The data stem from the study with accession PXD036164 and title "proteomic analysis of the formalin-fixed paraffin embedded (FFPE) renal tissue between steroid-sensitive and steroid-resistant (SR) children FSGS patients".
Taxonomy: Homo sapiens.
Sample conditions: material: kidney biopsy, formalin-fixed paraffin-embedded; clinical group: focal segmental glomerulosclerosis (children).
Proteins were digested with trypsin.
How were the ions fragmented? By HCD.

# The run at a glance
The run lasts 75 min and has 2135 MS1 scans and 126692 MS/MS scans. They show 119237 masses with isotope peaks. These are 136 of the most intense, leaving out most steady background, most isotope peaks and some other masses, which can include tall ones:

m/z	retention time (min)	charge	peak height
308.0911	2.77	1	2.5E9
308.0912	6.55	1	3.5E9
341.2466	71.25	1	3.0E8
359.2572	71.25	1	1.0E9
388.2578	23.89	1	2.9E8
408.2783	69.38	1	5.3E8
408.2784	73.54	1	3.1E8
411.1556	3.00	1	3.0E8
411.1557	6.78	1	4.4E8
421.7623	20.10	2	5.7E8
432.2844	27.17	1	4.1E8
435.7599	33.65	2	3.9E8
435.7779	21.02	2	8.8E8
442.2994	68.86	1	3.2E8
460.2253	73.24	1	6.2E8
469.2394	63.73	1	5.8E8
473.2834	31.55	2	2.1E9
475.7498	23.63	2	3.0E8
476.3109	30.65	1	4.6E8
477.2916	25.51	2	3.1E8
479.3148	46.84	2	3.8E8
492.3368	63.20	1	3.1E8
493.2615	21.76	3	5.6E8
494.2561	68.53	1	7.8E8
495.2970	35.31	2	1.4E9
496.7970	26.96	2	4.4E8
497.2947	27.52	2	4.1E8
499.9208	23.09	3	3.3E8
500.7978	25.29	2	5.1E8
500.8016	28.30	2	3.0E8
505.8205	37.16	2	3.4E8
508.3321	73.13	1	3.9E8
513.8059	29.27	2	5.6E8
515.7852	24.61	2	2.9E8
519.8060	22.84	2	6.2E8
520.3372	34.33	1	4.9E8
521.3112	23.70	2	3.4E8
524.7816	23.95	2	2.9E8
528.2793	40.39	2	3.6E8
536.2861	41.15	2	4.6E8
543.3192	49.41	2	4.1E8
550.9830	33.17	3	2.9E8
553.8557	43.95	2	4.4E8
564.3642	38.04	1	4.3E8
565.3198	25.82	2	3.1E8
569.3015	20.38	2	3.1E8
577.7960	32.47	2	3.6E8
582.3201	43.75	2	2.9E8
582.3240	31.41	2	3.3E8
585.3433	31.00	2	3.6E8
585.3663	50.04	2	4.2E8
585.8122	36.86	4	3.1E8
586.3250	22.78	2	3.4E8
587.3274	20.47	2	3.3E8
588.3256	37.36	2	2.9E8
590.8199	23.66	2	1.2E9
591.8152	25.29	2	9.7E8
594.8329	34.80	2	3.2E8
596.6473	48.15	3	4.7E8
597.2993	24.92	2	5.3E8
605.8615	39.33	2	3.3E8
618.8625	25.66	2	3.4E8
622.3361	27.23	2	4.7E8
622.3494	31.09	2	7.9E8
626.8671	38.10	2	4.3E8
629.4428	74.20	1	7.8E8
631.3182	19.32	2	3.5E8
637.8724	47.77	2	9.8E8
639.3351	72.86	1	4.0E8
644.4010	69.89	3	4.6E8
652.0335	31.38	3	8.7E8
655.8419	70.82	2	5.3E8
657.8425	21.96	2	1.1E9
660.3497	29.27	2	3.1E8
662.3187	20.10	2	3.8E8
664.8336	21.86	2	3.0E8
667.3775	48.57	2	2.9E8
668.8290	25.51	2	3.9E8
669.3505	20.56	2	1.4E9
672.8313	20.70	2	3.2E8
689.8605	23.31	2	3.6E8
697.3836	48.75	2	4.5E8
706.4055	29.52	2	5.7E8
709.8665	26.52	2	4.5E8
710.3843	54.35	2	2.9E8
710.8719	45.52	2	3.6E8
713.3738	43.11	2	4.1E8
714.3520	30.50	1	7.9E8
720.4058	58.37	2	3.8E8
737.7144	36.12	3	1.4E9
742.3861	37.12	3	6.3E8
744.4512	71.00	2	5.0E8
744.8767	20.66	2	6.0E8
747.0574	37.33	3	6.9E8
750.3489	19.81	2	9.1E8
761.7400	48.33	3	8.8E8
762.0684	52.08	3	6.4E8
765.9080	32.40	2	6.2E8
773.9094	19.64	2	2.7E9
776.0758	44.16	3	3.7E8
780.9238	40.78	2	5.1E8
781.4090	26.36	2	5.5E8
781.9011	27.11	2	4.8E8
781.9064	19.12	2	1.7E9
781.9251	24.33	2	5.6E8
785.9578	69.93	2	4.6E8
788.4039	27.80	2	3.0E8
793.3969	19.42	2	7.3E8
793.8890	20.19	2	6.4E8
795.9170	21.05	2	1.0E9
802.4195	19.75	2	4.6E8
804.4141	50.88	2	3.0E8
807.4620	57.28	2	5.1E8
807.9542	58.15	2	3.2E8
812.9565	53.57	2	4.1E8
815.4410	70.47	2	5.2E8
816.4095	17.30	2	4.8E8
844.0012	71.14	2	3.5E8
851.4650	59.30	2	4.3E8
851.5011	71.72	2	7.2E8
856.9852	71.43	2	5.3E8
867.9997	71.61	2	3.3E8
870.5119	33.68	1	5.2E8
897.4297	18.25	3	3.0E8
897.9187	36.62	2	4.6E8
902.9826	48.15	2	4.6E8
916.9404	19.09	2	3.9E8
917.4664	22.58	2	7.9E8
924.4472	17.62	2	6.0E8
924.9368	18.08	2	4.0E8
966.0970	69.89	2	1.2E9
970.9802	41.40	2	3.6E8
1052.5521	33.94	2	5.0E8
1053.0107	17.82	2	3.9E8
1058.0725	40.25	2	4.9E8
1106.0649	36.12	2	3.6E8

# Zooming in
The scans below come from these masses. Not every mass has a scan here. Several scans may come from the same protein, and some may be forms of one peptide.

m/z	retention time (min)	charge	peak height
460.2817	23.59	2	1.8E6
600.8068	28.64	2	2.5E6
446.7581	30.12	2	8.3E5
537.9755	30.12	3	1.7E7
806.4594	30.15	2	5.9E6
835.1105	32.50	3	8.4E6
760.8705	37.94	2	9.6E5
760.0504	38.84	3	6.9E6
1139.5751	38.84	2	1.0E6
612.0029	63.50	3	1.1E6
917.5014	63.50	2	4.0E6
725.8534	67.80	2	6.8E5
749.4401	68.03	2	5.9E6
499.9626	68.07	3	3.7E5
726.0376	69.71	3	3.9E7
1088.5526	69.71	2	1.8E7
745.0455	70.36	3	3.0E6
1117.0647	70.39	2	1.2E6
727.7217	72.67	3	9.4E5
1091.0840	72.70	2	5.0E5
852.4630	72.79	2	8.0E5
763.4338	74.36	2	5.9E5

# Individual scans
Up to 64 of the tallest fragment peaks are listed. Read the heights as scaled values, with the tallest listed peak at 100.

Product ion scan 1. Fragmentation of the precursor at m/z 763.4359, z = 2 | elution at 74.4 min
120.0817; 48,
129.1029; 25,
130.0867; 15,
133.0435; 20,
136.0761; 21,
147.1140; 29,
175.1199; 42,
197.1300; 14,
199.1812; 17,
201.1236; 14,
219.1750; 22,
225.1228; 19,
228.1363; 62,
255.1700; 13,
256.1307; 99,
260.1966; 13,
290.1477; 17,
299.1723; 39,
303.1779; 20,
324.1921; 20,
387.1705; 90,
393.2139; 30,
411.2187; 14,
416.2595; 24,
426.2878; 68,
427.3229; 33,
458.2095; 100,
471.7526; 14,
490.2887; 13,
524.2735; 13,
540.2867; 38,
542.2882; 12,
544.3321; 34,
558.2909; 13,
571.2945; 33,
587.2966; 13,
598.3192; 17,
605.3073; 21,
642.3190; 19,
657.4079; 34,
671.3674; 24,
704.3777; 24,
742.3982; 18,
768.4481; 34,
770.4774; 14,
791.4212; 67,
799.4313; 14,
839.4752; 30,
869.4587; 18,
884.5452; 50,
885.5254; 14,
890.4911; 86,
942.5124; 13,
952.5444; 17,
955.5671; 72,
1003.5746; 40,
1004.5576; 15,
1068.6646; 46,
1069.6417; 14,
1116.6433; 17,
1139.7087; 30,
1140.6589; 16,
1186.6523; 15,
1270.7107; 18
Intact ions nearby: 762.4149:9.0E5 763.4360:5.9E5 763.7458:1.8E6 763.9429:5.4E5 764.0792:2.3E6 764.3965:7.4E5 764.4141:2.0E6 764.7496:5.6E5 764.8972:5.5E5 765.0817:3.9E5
Peak identities: 175.1199 [y1 +R]; 303.1779 [y2 +Q]; 416.2595 [y3 +I]; 657.4079 [y5 +LQ]; 770.4774 [y6 +L]; 884.5452 [y7 +N]; 955.5671 [y8 +A]; 1068.6646 [y9 +L]; 1139.7087 [y10 +A]; 1270.7107 [y11 +M]; 256.1307 [b3 +[Formyl]-AGV]; 387.1705 [b4 +M]; 458.2095 [b5 +A]; 571.2945 [b6 +L]; 642.3190 [b7 +A]; 869.4587 [b9 +NL]; 228.1363 [a3]; 299.1723 [int. LAN]
Leading candidate: [Formyl]-AGVMALANLLQIQR (good, 85%)
Source protein: RNA transcription, translation and transport factor protein (RTRAF, Q9Y224)

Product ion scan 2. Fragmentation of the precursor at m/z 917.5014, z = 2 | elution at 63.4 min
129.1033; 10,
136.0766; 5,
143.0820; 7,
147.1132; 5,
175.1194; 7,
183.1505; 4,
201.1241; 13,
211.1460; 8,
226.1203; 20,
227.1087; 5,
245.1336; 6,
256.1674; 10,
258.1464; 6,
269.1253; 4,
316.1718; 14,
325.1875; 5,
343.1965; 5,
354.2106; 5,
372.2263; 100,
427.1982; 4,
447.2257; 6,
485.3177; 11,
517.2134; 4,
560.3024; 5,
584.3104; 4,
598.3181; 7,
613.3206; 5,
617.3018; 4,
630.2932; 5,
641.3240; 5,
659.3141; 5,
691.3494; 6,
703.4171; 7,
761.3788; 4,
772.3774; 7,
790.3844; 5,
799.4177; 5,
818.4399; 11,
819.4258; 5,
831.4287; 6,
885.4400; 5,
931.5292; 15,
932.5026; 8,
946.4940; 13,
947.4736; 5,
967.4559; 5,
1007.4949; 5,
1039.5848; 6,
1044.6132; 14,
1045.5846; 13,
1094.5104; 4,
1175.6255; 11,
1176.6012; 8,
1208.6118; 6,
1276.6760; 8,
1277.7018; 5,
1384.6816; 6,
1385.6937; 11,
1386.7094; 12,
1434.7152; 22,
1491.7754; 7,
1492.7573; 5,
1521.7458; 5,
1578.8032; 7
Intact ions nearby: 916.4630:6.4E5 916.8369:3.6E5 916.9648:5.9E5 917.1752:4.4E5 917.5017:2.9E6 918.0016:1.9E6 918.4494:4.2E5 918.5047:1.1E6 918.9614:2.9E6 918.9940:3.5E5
Peak identities: 147.1132 [y1 +K]; 372.2263 [y3 +PQ]; 485.3177 [y4 +I]; 703.4171 [y6 +FA]; 818.4399 [y7 +D]; 931.5292 [y8 +I]; 1044.6132 [y9 +I]; 1276.6760 [y11 +TM]; 1491.7754 [y14 +GGT]; 1578.8032 [y15 +S]; 143.0820 [b2 +AA]; 256.1674 [b3 +L]; 343.1965 [b4 +S]; 790.3844 [b9]; 129.1033 [y1-H2O]; 258.1464 [y2-NH3]; 325.1875 [b4-H2O]; 641.3240 [b8-H2O]; 772.3774 [b9-H2O]; 885.4400 [b10-H2O]; 183.1505 [int. IP-CO]; 201.1241 [int. LS]; 211.1460 [int. IP]; 226.1203 [int. PQ]; 245.1336 [int. MI]; 447.2257 [int. TTMI]
Leading candidate: AALSGGTTMIIDFAIPQK (firm, 99%)
Source protein: Dihydropyrimidinase (DPYS, Q14117)

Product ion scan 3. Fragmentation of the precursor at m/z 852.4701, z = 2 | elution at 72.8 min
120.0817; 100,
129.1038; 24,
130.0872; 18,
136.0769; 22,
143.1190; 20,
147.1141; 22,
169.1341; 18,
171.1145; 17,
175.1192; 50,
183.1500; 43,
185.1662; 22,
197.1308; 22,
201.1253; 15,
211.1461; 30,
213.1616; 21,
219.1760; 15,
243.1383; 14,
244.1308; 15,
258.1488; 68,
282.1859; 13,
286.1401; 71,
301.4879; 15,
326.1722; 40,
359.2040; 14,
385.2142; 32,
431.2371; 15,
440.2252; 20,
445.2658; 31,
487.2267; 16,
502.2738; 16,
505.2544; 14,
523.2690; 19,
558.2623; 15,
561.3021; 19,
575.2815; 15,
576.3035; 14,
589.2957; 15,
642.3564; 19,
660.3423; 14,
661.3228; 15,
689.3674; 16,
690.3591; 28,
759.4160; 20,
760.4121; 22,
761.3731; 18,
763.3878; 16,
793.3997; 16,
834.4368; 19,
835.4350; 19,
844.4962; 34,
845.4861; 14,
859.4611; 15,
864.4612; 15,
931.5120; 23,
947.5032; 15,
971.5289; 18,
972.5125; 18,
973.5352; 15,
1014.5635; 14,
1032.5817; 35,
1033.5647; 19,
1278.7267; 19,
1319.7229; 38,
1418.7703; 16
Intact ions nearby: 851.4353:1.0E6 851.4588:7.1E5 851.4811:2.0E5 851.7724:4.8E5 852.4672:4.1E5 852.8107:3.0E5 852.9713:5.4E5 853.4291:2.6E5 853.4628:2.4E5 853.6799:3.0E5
Peak identities: 175.1192 [y1 +R]; 561.3021 [y5]; 844.4962 [y8 +GLL]; 931.5120 [y9 +S]; 1032.5817 [y10 +T]; 1319.7229 [y13 +SSL]; 1418.7703 [y14 +V]; 286.1401 [b2 +[Carbamidomethyl]-DL]; 385.2142 [b3 +V]; 1014.5635 [y10-H2O]; 258.1488 [a2]
Leading candidate: [Carbamidomethyl]-DLVSSLTSGLLTIGDR (speculative, 35%)
Source protein: ATP-citrate synthase (ACLY, P53396), if the peptide is right

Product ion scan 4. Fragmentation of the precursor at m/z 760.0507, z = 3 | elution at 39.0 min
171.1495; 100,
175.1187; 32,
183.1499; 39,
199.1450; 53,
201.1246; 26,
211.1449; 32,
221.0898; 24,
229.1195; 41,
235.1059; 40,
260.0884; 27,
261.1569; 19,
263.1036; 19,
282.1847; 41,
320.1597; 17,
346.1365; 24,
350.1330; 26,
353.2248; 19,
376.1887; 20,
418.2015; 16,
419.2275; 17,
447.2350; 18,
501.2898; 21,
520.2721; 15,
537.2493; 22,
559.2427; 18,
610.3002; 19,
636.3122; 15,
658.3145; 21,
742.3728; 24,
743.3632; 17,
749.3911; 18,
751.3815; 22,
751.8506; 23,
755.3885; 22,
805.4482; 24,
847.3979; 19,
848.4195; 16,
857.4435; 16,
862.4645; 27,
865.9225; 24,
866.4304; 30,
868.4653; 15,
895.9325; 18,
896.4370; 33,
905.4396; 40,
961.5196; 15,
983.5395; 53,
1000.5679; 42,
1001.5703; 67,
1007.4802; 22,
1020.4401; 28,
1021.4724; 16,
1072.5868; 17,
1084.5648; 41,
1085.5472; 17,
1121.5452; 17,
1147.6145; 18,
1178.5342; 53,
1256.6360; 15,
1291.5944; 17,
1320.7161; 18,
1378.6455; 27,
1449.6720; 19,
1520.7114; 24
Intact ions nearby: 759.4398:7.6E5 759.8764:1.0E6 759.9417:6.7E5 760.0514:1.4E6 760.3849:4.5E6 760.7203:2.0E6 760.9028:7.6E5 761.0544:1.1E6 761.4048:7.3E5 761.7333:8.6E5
Peak identities: 261.1569 [y2 +NK]; 447.2350 [y3 +W]; 610.3002 [y4 +Y]; 848.4195 [y6 +TH]; 905.4396 [y7 +G]; 1020.4401 [y8 +D]; 1178.5342 [y10 +GT]; 1291.5944 [y11 +L]; 1378.6455 [y12 +S]; 1449.6720 [y13 +A]; 1520.7114 [y14 +A]; 865.9225 [y16^2 +PI]; 199.1450 [b2 +VV]; 419.2275 [b4 +YG]; 751.8506 [y14-H2O^2]; 171.1495 [a2]; 320.1597 [int. VYG]; 350.1330 [int. YGE]; 866.4304 [y16^2 M+1]
Leading candidate: VVYGEPIAASLGTDGTHYWNK (firm, 99%)
Source protein: Dihydropyrimidinase (DPYS, Q14117)

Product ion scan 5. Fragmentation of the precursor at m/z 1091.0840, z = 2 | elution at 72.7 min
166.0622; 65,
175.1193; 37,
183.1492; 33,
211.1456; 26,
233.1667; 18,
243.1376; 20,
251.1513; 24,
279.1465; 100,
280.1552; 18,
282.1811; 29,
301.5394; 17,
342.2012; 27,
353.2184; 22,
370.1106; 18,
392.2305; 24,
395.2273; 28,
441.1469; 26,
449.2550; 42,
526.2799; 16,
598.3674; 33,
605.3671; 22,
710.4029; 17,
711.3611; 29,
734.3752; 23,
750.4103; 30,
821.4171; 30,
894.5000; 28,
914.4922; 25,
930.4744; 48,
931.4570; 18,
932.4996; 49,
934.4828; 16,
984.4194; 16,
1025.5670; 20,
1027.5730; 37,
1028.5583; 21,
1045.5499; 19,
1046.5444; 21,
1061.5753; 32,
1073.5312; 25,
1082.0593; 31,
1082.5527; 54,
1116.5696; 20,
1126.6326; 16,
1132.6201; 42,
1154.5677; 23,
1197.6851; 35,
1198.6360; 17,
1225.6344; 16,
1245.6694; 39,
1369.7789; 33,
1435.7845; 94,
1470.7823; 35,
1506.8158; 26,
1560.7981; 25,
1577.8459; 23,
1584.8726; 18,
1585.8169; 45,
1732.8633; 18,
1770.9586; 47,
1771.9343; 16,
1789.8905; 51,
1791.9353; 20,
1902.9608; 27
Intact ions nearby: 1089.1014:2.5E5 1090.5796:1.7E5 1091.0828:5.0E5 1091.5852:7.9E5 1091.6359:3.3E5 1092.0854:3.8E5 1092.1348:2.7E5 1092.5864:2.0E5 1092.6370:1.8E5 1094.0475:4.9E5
Peak identities: 175.1193 [y1 +R]; 914.4922 [y8]; 1027.5730 [y9 +L]; 1197.6851 [y11 +AV]; 1470.7823 [y14 +TGD]; 1585.8169 [y15 +D]; 1732.8633 [y16 +F]; 1789.8905 [y17 +G]; 1902.9608 [y18 +L]; 166.0622 [b1 +[Formyl]-H]; 279.1465 [b2 +I]; 392.2305 [b3 +L]; 449.2550 [b4 +G]; 1154.5677 [b11]; 251.1513 [a2]; 1082.0593 [parent-H2O^2]; 1082.5527 [parent-NH3^2]
Leading candidate: [Formyl]-HILGFDTGDAVLNEAAQILR (good, 90%)
Source protein: RNA transcription, translation and transport factor protein (RTRAF, Q9Y224)

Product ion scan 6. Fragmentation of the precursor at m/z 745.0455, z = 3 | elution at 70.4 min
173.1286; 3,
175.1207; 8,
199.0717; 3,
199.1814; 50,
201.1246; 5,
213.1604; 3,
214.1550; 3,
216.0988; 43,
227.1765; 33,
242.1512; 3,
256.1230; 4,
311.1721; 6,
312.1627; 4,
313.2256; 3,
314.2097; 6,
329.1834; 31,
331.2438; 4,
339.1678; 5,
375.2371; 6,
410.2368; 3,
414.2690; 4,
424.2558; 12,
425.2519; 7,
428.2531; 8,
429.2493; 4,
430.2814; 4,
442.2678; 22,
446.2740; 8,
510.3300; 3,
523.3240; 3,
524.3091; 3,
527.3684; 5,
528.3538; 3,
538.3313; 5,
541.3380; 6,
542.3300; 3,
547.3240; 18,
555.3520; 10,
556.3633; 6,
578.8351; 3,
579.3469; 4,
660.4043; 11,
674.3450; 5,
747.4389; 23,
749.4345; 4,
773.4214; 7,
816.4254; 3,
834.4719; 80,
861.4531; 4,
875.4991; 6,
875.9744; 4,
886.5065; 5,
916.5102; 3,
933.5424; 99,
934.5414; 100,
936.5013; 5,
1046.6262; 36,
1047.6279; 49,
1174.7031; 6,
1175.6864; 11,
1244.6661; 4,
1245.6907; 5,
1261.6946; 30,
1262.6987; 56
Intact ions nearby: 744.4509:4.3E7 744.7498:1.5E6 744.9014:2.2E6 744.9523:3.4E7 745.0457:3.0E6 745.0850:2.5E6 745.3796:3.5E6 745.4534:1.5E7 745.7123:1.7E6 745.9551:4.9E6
Peak identities: 175.1207 [y1 +R]; 430.2814 [y4 +GVV]; 674.3450 [y6 +ED]; 773.4214 [y7 +V]; 886.5065 [y8 +L]
Leading candidate: [Carbamidomethyl]-VVNDDFSEVADVLVEDGVVR (speculative, 35%)
Source protein: Dihydropyrimidinase (DPYS, Q14117), if the peptide is right

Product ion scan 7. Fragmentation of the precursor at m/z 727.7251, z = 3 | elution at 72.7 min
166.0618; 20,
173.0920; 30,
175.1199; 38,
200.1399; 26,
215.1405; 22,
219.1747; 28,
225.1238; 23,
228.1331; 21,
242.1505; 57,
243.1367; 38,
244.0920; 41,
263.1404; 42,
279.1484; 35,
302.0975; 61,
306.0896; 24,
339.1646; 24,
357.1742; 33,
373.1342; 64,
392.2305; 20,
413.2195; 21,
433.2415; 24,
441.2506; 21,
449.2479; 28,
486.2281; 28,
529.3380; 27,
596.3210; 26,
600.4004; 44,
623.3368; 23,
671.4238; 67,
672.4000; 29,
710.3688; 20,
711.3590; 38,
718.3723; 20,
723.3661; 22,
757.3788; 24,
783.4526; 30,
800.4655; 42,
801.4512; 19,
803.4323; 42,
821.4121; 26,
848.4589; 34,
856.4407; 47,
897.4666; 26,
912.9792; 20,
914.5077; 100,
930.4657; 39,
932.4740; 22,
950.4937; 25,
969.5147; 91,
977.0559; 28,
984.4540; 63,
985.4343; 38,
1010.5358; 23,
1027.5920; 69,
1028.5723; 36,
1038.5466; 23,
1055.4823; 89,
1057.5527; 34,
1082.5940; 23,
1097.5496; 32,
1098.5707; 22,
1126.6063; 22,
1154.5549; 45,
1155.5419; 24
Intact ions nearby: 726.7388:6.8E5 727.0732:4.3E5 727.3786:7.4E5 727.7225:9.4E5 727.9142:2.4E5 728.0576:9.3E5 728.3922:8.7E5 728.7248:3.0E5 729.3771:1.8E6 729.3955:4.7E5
Same neutral mass as scan 5, in a different charge state and at about the same time. The peaks in common include that scan's b1, b2, b3, b4, b11, y1, y8 and y9.
Peak identities: 175.1199 [y1 +R]; 671.4238 [y6]; 800.4655 [y7 +E]; 914.5077 [y8 +N]; 1027.5920 [y9 +L]; 166.0618 [b1 +[Formyl]-H]; 279.1484 [b2 +I]; 392.2305 [b3 +L]; 449.2479 [b4 +G]; 596.3210 [b5 +F]; 984.4540 [b9]; 1055.4823 [b10 +A]; 1154.5549 [b11 +V]; 244.0920 [int. GDA]
Leading candidate: [Formyl]-HILGFDTGDAVLNEAAQILR (good, 85%)
Source protein: RNA transcription, translation and transport factor protein (RTRAF, Q9Y224)

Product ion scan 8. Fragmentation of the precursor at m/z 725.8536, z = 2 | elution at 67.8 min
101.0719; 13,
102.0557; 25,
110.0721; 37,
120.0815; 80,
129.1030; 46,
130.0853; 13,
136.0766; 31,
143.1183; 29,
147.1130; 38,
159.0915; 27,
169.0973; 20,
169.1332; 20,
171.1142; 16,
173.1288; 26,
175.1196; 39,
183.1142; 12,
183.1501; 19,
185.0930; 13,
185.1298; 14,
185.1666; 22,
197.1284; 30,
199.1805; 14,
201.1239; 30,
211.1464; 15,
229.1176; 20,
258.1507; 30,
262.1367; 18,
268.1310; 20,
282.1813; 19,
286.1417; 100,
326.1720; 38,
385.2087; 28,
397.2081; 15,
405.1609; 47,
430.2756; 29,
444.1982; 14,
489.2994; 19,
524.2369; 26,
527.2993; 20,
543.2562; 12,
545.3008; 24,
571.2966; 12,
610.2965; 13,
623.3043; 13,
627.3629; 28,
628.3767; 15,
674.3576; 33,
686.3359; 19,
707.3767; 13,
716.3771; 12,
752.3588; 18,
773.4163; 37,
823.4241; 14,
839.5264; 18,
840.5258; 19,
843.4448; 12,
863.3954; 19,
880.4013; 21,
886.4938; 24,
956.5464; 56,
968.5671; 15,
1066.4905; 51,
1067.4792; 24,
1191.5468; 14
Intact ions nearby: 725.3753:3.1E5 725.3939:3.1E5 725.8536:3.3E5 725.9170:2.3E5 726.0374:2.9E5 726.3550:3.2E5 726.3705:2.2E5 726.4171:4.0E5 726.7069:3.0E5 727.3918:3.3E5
Peak identities: 147.1130 [y1 +K]; 262.1367 [y2 +D]; 524.2369 [y4 +FD]; 623.3043 [y5 +V]; 752.3588 [y6 +E]; 880.4013 [y7 +Q]; 1066.4905 [y8 +W]; 286.1417 [b3 +[Formyl]-GSI]; 385.2087 [b4 +V]; 571.2966 [b5 +W]; 129.1030 [y1-H2O]; 130.0853 [y1-NH3]; 268.1310 [b3-H2O]; 527.2993 [int. IVWQ]; 543.2562 [int. VWQE]; 101.0719 [imm. Q]; 102.0557 [imm. E]; 120.0815 [imm. F]; 159.0915 [imm. W]
Leading candidate: [Formyl]-GSIVWQEVFDDK (good, 85%)
Source protein: Beta-hexosaminidase subunit beta (HEXB, P07686)

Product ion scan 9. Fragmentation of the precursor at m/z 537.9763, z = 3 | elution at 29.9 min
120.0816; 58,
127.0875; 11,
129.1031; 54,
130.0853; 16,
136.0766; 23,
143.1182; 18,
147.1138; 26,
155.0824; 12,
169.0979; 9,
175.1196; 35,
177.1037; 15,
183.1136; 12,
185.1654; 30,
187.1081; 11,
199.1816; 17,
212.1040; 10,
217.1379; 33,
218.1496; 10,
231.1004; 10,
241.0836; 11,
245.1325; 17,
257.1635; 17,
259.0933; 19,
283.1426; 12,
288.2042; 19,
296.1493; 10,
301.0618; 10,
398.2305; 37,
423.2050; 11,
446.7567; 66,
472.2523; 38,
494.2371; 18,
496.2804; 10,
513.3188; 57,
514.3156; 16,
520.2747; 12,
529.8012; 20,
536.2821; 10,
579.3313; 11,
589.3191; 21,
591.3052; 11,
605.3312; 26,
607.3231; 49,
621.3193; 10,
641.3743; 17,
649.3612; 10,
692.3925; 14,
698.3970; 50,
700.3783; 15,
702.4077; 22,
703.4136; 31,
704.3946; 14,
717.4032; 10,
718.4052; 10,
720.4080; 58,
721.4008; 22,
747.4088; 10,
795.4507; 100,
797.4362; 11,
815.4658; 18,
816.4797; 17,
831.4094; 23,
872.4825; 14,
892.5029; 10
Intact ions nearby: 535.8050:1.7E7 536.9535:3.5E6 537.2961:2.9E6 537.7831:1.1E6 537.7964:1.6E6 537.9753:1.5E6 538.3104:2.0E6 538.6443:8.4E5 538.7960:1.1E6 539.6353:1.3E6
Peak identities: 175.1196 [y1 +R]; 288.2042 [y2 +L]; 513.3188 [y5 +PAG]; 257.1635 [y5^2]; 641.3743 [y7 +GA]; 698.3970 [y8 +G]; 795.4507 [y9 +P]; 398.2305 [y9^2]; 892.5029 [y10 +P]; 446.7567 [y10^2]; 494.2371 [b5]; 607.3231 [b6 +L]; 720.4080 [b7 +L]; 579.3313 [a6]; 212.1040 [int. PGG]; 283.1426 [int. PGGA]
Leading candidate: ALGHDLLPPGGAPAGLR (firm, 99%)
Source protein: Dihydropyrimidinase (DPYS, Q14117)

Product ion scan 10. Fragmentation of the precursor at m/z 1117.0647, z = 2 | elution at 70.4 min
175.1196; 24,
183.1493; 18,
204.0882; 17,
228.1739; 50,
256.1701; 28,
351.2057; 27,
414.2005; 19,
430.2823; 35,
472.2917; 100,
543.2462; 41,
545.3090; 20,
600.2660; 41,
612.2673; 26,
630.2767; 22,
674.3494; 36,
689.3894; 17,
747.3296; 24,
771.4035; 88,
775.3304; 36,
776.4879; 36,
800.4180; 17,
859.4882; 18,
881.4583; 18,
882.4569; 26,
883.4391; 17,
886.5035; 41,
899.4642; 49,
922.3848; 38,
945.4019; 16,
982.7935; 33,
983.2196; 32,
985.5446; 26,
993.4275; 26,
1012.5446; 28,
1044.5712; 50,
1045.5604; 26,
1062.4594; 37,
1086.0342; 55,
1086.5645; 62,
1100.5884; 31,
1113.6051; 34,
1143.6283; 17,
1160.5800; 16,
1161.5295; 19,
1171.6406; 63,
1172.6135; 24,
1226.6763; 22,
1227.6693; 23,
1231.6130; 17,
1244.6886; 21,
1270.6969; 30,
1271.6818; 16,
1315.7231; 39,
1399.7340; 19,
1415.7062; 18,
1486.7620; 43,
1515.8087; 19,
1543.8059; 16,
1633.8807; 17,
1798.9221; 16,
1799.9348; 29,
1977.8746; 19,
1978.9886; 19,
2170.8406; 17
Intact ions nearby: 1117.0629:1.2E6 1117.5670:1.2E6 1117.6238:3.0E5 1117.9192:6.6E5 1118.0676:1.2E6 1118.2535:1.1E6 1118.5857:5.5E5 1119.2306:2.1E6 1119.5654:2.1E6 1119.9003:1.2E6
Peak identities: 175.1196 [y1 +R]; 430.2823 [y4 +GVV]; 545.3090 [y5 +D]; 674.3494 [y6 +E]; 886.5035 [y8 +LV]; 1100.5884 [y10 +DV]; 1171.6406 [y11 +A]; 1270.6969 [y12 +V]; 1399.7340 [y13 +E]; 1486.7620 [y14 +S]; 256.1701 [b2 +[Carbamidomethyl]-VV]; 600.2660 [b5 +NDD]; 747.3296 [b6 +F]; 1062.4594 [b9 +SEV]; 945.4019 [b8-H2O]; 228.1739 [a2]
Leading candidate: [Carbamidomethyl]-VVNDDFSEVADVLVEDGVVR (fair, 65%)
Source protein: Dihydropyrimidinase (DPYS, Q14117), if the peptide is right

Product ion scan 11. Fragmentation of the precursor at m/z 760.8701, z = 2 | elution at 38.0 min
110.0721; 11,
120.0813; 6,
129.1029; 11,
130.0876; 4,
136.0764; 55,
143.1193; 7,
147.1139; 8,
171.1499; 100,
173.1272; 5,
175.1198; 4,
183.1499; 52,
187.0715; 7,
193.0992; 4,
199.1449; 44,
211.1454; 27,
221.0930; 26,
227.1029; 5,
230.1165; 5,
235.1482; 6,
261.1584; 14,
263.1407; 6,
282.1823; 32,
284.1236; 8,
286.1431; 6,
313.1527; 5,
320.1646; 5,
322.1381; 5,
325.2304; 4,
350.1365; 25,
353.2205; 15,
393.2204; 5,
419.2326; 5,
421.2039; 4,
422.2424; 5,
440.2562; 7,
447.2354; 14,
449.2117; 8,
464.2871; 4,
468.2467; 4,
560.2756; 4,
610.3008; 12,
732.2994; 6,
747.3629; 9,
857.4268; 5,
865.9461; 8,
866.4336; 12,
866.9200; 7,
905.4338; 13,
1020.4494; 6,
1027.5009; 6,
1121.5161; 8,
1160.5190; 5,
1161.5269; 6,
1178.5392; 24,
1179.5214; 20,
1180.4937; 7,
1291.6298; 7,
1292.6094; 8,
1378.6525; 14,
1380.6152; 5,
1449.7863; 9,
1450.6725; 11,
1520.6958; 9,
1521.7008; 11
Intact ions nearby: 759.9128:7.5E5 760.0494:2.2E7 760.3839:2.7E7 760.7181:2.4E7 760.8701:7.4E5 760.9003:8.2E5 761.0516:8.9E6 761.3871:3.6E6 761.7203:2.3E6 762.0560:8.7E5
Against scan 4, this peptide measures about 757.40 Da lighter. Recurring here: scan 4's y2, y3, y4, y7, y8, y10 and y12.
Peak identities: 147.1139 [y1 +K]; 261.1584 [y2 +N]; 447.2354 [y3 +W]; 610.3008 [y4 +Y]; 747.3629 [y5 +H]; 905.4338 [y7 +GT]; 1020.4494 [y8 +D]; 1121.5161 [y9 +T]; 1178.5392 [y10 +G]; 1291.6298 [y11 +L]; 1378.6525 [y12 +S]; 230.1165 [b3 +AAS]; 129.1029 [y1-H2O]; 130.0876 [y1-NH3]; 1160.5190 [y10-H2O]; 1161.5269 [y10-NH3]; 110.0721 [imm. H]; 136.0764 [imm. Y]
Leading candidate: AASLGTDGTHYWNK (firm, 99%)
Source protein: Dihydropyrimidinase (DPYS, Q14117)

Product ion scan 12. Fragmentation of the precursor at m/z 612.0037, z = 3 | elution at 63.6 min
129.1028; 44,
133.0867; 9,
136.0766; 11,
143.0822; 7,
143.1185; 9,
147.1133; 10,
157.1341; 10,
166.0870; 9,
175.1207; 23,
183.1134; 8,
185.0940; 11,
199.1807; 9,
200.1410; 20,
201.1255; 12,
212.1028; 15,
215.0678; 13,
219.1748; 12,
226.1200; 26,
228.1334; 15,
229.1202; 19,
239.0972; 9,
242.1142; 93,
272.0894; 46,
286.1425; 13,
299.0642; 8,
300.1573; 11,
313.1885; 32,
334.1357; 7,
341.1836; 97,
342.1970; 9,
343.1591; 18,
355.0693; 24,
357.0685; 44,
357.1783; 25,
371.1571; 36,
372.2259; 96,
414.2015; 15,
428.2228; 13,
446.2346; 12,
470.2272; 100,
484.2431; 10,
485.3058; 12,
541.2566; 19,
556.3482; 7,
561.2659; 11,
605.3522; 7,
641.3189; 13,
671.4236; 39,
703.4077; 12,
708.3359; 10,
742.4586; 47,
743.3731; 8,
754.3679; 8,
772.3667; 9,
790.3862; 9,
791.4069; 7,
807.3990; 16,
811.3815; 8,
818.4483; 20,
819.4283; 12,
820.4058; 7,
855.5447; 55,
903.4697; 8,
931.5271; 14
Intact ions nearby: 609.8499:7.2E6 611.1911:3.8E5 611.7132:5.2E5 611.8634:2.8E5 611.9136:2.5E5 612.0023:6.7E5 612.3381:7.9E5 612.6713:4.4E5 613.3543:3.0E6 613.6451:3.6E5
The same neutral mass as scan 2, at another charge and at about the same time. Shared peaks include scan 2's b2, b9, y1, y3, y4, y6, y7 and y8.
Peak identities: 147.1133 [y1 +K]; 372.2259 [y3 +PQ]; 485.3058 [y4 +I]; 556.3482 [y5 +A]; 703.4077 [y6 +F]; 818.4483 [y7 +D]; 931.5271 [y8 +I]; 143.0822 [b2 +AA]; 790.3862 [b9]; 903.4697 [b10 +I]; 129.1028 [y1-H2O]; 641.3189 [b8-H2O]; 772.3667 [b9-H2O]
Leading candidate: AALSGGTTMIIDFAIPQK (firm, 99%)
Source protein: Dihydropyrimidinase (DPYS, Q14117)

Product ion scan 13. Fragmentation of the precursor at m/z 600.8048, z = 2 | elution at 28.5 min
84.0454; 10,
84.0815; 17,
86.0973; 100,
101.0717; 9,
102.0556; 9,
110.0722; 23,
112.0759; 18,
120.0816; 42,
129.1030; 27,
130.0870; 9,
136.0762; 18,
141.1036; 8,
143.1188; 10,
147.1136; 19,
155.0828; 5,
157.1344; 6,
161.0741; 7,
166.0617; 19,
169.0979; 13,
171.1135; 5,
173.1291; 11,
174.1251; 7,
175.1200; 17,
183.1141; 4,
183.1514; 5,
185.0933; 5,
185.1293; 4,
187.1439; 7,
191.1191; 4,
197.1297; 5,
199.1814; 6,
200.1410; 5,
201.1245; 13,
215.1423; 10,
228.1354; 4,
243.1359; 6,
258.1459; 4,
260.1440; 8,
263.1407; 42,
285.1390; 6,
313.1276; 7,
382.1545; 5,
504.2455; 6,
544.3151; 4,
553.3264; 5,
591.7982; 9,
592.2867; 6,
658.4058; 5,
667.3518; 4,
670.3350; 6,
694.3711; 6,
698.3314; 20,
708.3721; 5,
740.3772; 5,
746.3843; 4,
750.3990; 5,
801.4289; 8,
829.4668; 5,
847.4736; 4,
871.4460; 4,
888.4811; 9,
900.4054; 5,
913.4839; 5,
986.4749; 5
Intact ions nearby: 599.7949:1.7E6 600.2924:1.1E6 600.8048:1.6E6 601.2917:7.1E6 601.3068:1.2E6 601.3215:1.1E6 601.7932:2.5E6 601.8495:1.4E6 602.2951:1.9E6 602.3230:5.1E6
Peak identities: 175.1200 [y1 +R]; 708.3721 [y6]; 871.4460 [y7 +Y]; 986.4749 [y8 +D]; 215.1423 [b2 +IT]; 197.1297 [b2-H2O]; 187.1439 [a2]; 591.7982 [parent-H2O^2]; 592.2867 [parent-NH3^2]; 84.0454 [imm. E-H2O]; 86.0973 [imm. L/I]; 102.0556 [imm. E]; 120.0816 [imm. F]; 136.0762 [imm. Y]
Leading candidate: ITDYGLESFR (good, 90%)
Source protein: Atrial natriuretic peptide receptor 1 (NPR1, P16066)

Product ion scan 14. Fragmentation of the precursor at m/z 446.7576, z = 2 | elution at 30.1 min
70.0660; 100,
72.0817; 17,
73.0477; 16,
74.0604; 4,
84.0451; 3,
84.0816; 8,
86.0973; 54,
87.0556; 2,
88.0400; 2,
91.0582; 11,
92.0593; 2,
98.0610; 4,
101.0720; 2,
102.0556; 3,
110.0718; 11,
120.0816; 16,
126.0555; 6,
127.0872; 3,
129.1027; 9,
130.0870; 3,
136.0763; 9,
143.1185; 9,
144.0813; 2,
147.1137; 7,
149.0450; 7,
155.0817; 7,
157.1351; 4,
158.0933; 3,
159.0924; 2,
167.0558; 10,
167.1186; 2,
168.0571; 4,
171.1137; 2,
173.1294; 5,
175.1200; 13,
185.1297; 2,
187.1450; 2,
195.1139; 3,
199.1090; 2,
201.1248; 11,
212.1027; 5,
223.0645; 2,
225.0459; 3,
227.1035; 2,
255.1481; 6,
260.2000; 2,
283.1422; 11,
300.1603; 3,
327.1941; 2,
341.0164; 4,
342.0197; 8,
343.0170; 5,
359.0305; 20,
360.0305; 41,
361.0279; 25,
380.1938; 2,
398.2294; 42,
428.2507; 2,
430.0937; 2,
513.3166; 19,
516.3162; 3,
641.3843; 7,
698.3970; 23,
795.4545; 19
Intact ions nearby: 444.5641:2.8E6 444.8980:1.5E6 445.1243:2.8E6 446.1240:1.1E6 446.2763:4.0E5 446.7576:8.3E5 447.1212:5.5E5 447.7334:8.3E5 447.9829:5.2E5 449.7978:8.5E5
Compared with scan 9, this peptide measures about 719.41 Da lighter. The two peak together, so the shorter may have broken off the longer in the ion source. Shared peaks include scan 9's y1, y5, y8, y9 and y9^2.
Peak identities: 175.1200 [y1 +R]; 513.3166 [y5]; 698.3970 [y8 +GGA]; 795.4545 [y9 +P]; 398.2294 [y9^2]; 195.1139 [b2 +PP]; 380.1938 [b5 +GGA]; 158.0933 [y1-NH3]; 167.1186 [a2]; 127.0872 [int. PG-CO]; 143.1185 [int. GL-CO]; 155.0817 [int. PG]; 171.1137 [int. GL]; 212.1027 [int. PGG]; 283.1422 [int. PGGA]; 70.0660 [imm. P]; 86.0973 [imm. L/I]
Leading candidate: PPGGAPAGLR (firm, 98%)
Source protein: Dihydropyrimidinase (DPYS, Q14117)

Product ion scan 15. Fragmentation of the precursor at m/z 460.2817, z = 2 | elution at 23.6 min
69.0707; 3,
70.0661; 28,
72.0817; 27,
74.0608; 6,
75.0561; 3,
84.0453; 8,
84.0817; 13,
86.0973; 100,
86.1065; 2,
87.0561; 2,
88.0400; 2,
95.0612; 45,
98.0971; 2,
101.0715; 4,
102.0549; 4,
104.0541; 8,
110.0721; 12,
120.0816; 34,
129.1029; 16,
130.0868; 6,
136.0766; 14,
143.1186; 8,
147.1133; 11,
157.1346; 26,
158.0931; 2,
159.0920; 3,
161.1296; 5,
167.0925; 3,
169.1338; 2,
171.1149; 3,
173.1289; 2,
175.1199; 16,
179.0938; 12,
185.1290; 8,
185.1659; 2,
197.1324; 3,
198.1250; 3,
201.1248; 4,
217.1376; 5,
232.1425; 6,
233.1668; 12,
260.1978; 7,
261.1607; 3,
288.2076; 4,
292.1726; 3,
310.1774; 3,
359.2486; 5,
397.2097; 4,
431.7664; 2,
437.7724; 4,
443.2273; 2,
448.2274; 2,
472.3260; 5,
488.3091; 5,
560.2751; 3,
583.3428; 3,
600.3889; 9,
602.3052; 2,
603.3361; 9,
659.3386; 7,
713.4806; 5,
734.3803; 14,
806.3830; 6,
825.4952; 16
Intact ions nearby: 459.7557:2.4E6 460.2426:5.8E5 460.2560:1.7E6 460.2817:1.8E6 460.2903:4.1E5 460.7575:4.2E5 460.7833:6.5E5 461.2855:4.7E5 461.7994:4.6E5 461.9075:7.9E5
Peak identities: no assignments
Leading candidate: not identified

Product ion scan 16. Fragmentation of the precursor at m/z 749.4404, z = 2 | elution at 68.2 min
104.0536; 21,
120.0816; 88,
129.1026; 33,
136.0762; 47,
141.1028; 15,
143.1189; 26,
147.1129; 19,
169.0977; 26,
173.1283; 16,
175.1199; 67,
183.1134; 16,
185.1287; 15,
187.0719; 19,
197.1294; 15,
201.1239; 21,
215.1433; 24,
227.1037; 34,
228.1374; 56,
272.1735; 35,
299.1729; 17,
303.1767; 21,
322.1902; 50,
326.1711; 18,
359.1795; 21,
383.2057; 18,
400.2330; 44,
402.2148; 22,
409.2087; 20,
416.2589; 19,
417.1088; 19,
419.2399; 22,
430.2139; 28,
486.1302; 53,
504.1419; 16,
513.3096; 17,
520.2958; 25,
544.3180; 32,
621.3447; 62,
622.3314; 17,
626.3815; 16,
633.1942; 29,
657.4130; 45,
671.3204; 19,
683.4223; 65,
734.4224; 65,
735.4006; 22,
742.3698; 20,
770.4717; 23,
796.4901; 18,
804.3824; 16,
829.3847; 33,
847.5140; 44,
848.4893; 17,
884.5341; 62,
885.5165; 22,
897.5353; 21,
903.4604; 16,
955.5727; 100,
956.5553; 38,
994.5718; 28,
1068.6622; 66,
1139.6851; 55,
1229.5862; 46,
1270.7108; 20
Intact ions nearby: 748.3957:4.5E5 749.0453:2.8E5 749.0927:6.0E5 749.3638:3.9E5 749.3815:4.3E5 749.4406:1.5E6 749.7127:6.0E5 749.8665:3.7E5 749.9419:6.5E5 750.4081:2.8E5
Relative to scan 1, the neutral mass is about 27.99 Da lighter. Shared peaks include scan 1's y2, y3, y5, y7, y8, y9, y10 and y11. Moved by the same mass: that scan's b3 to 228.1374, b4 to 359.1795, b5 to 430.2139.
Peak identities: 175.1199 [y1 +R]; 303.1767 [y2 +Q]; 416.2589 [y3 +I]; 544.3180 [y4 +Q]; 657.4130 [y5 +L]; 884.5341 [y7 +NL]; 955.5727 [y8 +A]; 1068.6622 [y9 +L]; 1139.6851 [y10 +A]; 1270.7108 [y11 +M]; 228.1374 [b3 +AGV]; 359.1795 [b4 +M]; 430.2139 [b5 +A]; 299.1729 [int. LAN]; 104.0536 [imm. M]
Leading candidate: AGVMALANLLQIQR (firm, 99%)
Source protein: RNA transcription, translation and transport factor protein (RTRAF, Q9Y224)

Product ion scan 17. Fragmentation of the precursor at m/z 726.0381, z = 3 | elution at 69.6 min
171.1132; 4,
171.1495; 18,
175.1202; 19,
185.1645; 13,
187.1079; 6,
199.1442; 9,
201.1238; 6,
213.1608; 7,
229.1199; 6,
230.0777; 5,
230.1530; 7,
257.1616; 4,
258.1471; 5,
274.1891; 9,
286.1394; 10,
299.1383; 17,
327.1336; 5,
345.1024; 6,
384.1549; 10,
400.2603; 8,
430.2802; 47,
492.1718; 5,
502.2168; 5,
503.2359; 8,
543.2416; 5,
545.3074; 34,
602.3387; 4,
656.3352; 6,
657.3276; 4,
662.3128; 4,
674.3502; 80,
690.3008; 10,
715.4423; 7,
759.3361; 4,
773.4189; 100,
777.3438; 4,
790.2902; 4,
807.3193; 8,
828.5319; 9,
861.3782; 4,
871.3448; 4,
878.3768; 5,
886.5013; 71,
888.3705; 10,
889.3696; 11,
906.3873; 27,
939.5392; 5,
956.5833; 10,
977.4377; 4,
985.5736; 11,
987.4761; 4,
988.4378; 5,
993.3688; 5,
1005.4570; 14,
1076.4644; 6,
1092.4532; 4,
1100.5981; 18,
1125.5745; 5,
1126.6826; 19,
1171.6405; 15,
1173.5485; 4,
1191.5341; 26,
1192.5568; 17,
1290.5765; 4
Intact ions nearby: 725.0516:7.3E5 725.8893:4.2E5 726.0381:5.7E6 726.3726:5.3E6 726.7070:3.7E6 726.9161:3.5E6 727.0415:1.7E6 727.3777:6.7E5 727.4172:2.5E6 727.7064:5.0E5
Peak identities: 175.1202 [y1 +R]; 274.1891 [y2 +V]; 430.2802 [y4 +GV]; 545.3074 [y5 +D]; 674.3502 [y6 +E]; 773.4189 [y7 +V]; 886.5013 [y8 +L]; 985.5736 [y9 +V]; 1100.5981 [y10 +D]; 1171.6405 [y11 +A]; 199.1442 [b2 +VV]; 543.2416 [b5 +NDD]; 777.3438 [b7 +FS]; 906.3873 [b8 +E]; 1005.4570 [b9 +V]; 1191.5341 [b11 +AD]; 1290.5765 [b12 +V]; 257.1616 [y2-NH3]; 656.3352 [y6-H2O]; 657.3276 [y6-NH3]; 759.3361 [b7-H2O]; 888.3705 [b8-H2O]; 889.3696 [b8-NH3]; 988.4378 [b9-NH3]; 171.1495 [a2]; 171.1132 [int. VA]; 185.1645 [int. VL-CO]; 201.1238 [int. EV-CO]; 213.1608 [int. VL]; 229.1199 [int. EV]; 230.0777 [int. ND]; 286.1394 [int. VAD]; 492.1718 [int. NDDF]
Leading candidate: VVNDDFSEVADVLVEDGVVR (firm, 99%)
Source protein: Dihydropyrimidinase (DPYS, Q14117)
Likely interfering peptide: YYGLQILENVIK (2+, m/z 726.92): 327.1336 [b2]; 384.1549 [b3]; 715.4423 [y6]; 956.5833 [y8]; 1126.6826 [y10]

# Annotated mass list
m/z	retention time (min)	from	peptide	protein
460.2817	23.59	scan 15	unknown	-
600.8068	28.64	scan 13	ITDYGLESFR	NPR1
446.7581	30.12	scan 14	PPGGAPAGLR	DPYS
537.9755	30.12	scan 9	ALGHDLLPPGGAPAGLR	DPYS
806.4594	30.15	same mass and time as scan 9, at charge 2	ALGHDLLPPGGAPAGLR	DPYS
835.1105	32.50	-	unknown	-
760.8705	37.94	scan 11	AASLGTDGTHYWNK	DPYS
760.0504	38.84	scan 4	VVYGEPIAASLGTDGTHYWNK	DPYS
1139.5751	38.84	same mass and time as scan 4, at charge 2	VVYGEPIAASLGTDGTHYWNK	DPYS
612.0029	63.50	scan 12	AALSGGTTMIIDFAIPQK	DPYS
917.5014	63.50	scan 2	AALSGGTTMIIDFAIPQK	DPYS
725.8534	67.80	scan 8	[Formyl]-GSIVWQEVFDDK	HEXB
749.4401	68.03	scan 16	AGVMALANLLQIQR	RTRAF
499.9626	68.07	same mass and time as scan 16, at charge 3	AGVMALANLLQIQR	RTRAF
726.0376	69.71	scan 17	VVNDDFSEVADVLVEDGVVR	DPYS
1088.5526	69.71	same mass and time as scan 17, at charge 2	VVNDDFSEVADVLVEDGVVR	DPYS
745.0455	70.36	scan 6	[Carbamidomethyl]-VVNDDFSEVADVLVEDGVVR (only a guess)	DPYS, if the peptide is right
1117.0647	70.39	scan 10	[Carbamidomethyl]-VVNDDFSEVADVLVEDGVVR (uncertain)	DPYS, if the peptide is right
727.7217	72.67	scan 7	[Formyl]-HILGFDTGDAVLNEAAQILR	RTRAF
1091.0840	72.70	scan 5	[Formyl]-HILGFDTGDAVLNEAAQILR	RTRAF
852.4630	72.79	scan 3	[Carbamidomethyl]-DLVSSLTSGLLTIGDR (only a guess)	ACLY, if the peptide is right
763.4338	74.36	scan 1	[Formyl]-AGVMALANLLQIQR	RTRAF

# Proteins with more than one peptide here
- Scans 1, 5, 7 and 16: 2 peptides of RNA transcription, translation and transport factor protein (RTRAF, Q9Y224). These scans cover residues 132-145 and 186-205 of its 244 residues.
- Scans 2, 4, 9, 11, 12, 14 and 17: 6 peptides of Dihydropyrimidinase (DPYS, Q14117). These scans cover residues 14-50, 89-106 and 267-287 of its 519 residues. Scans 6 and 10 may belong here too.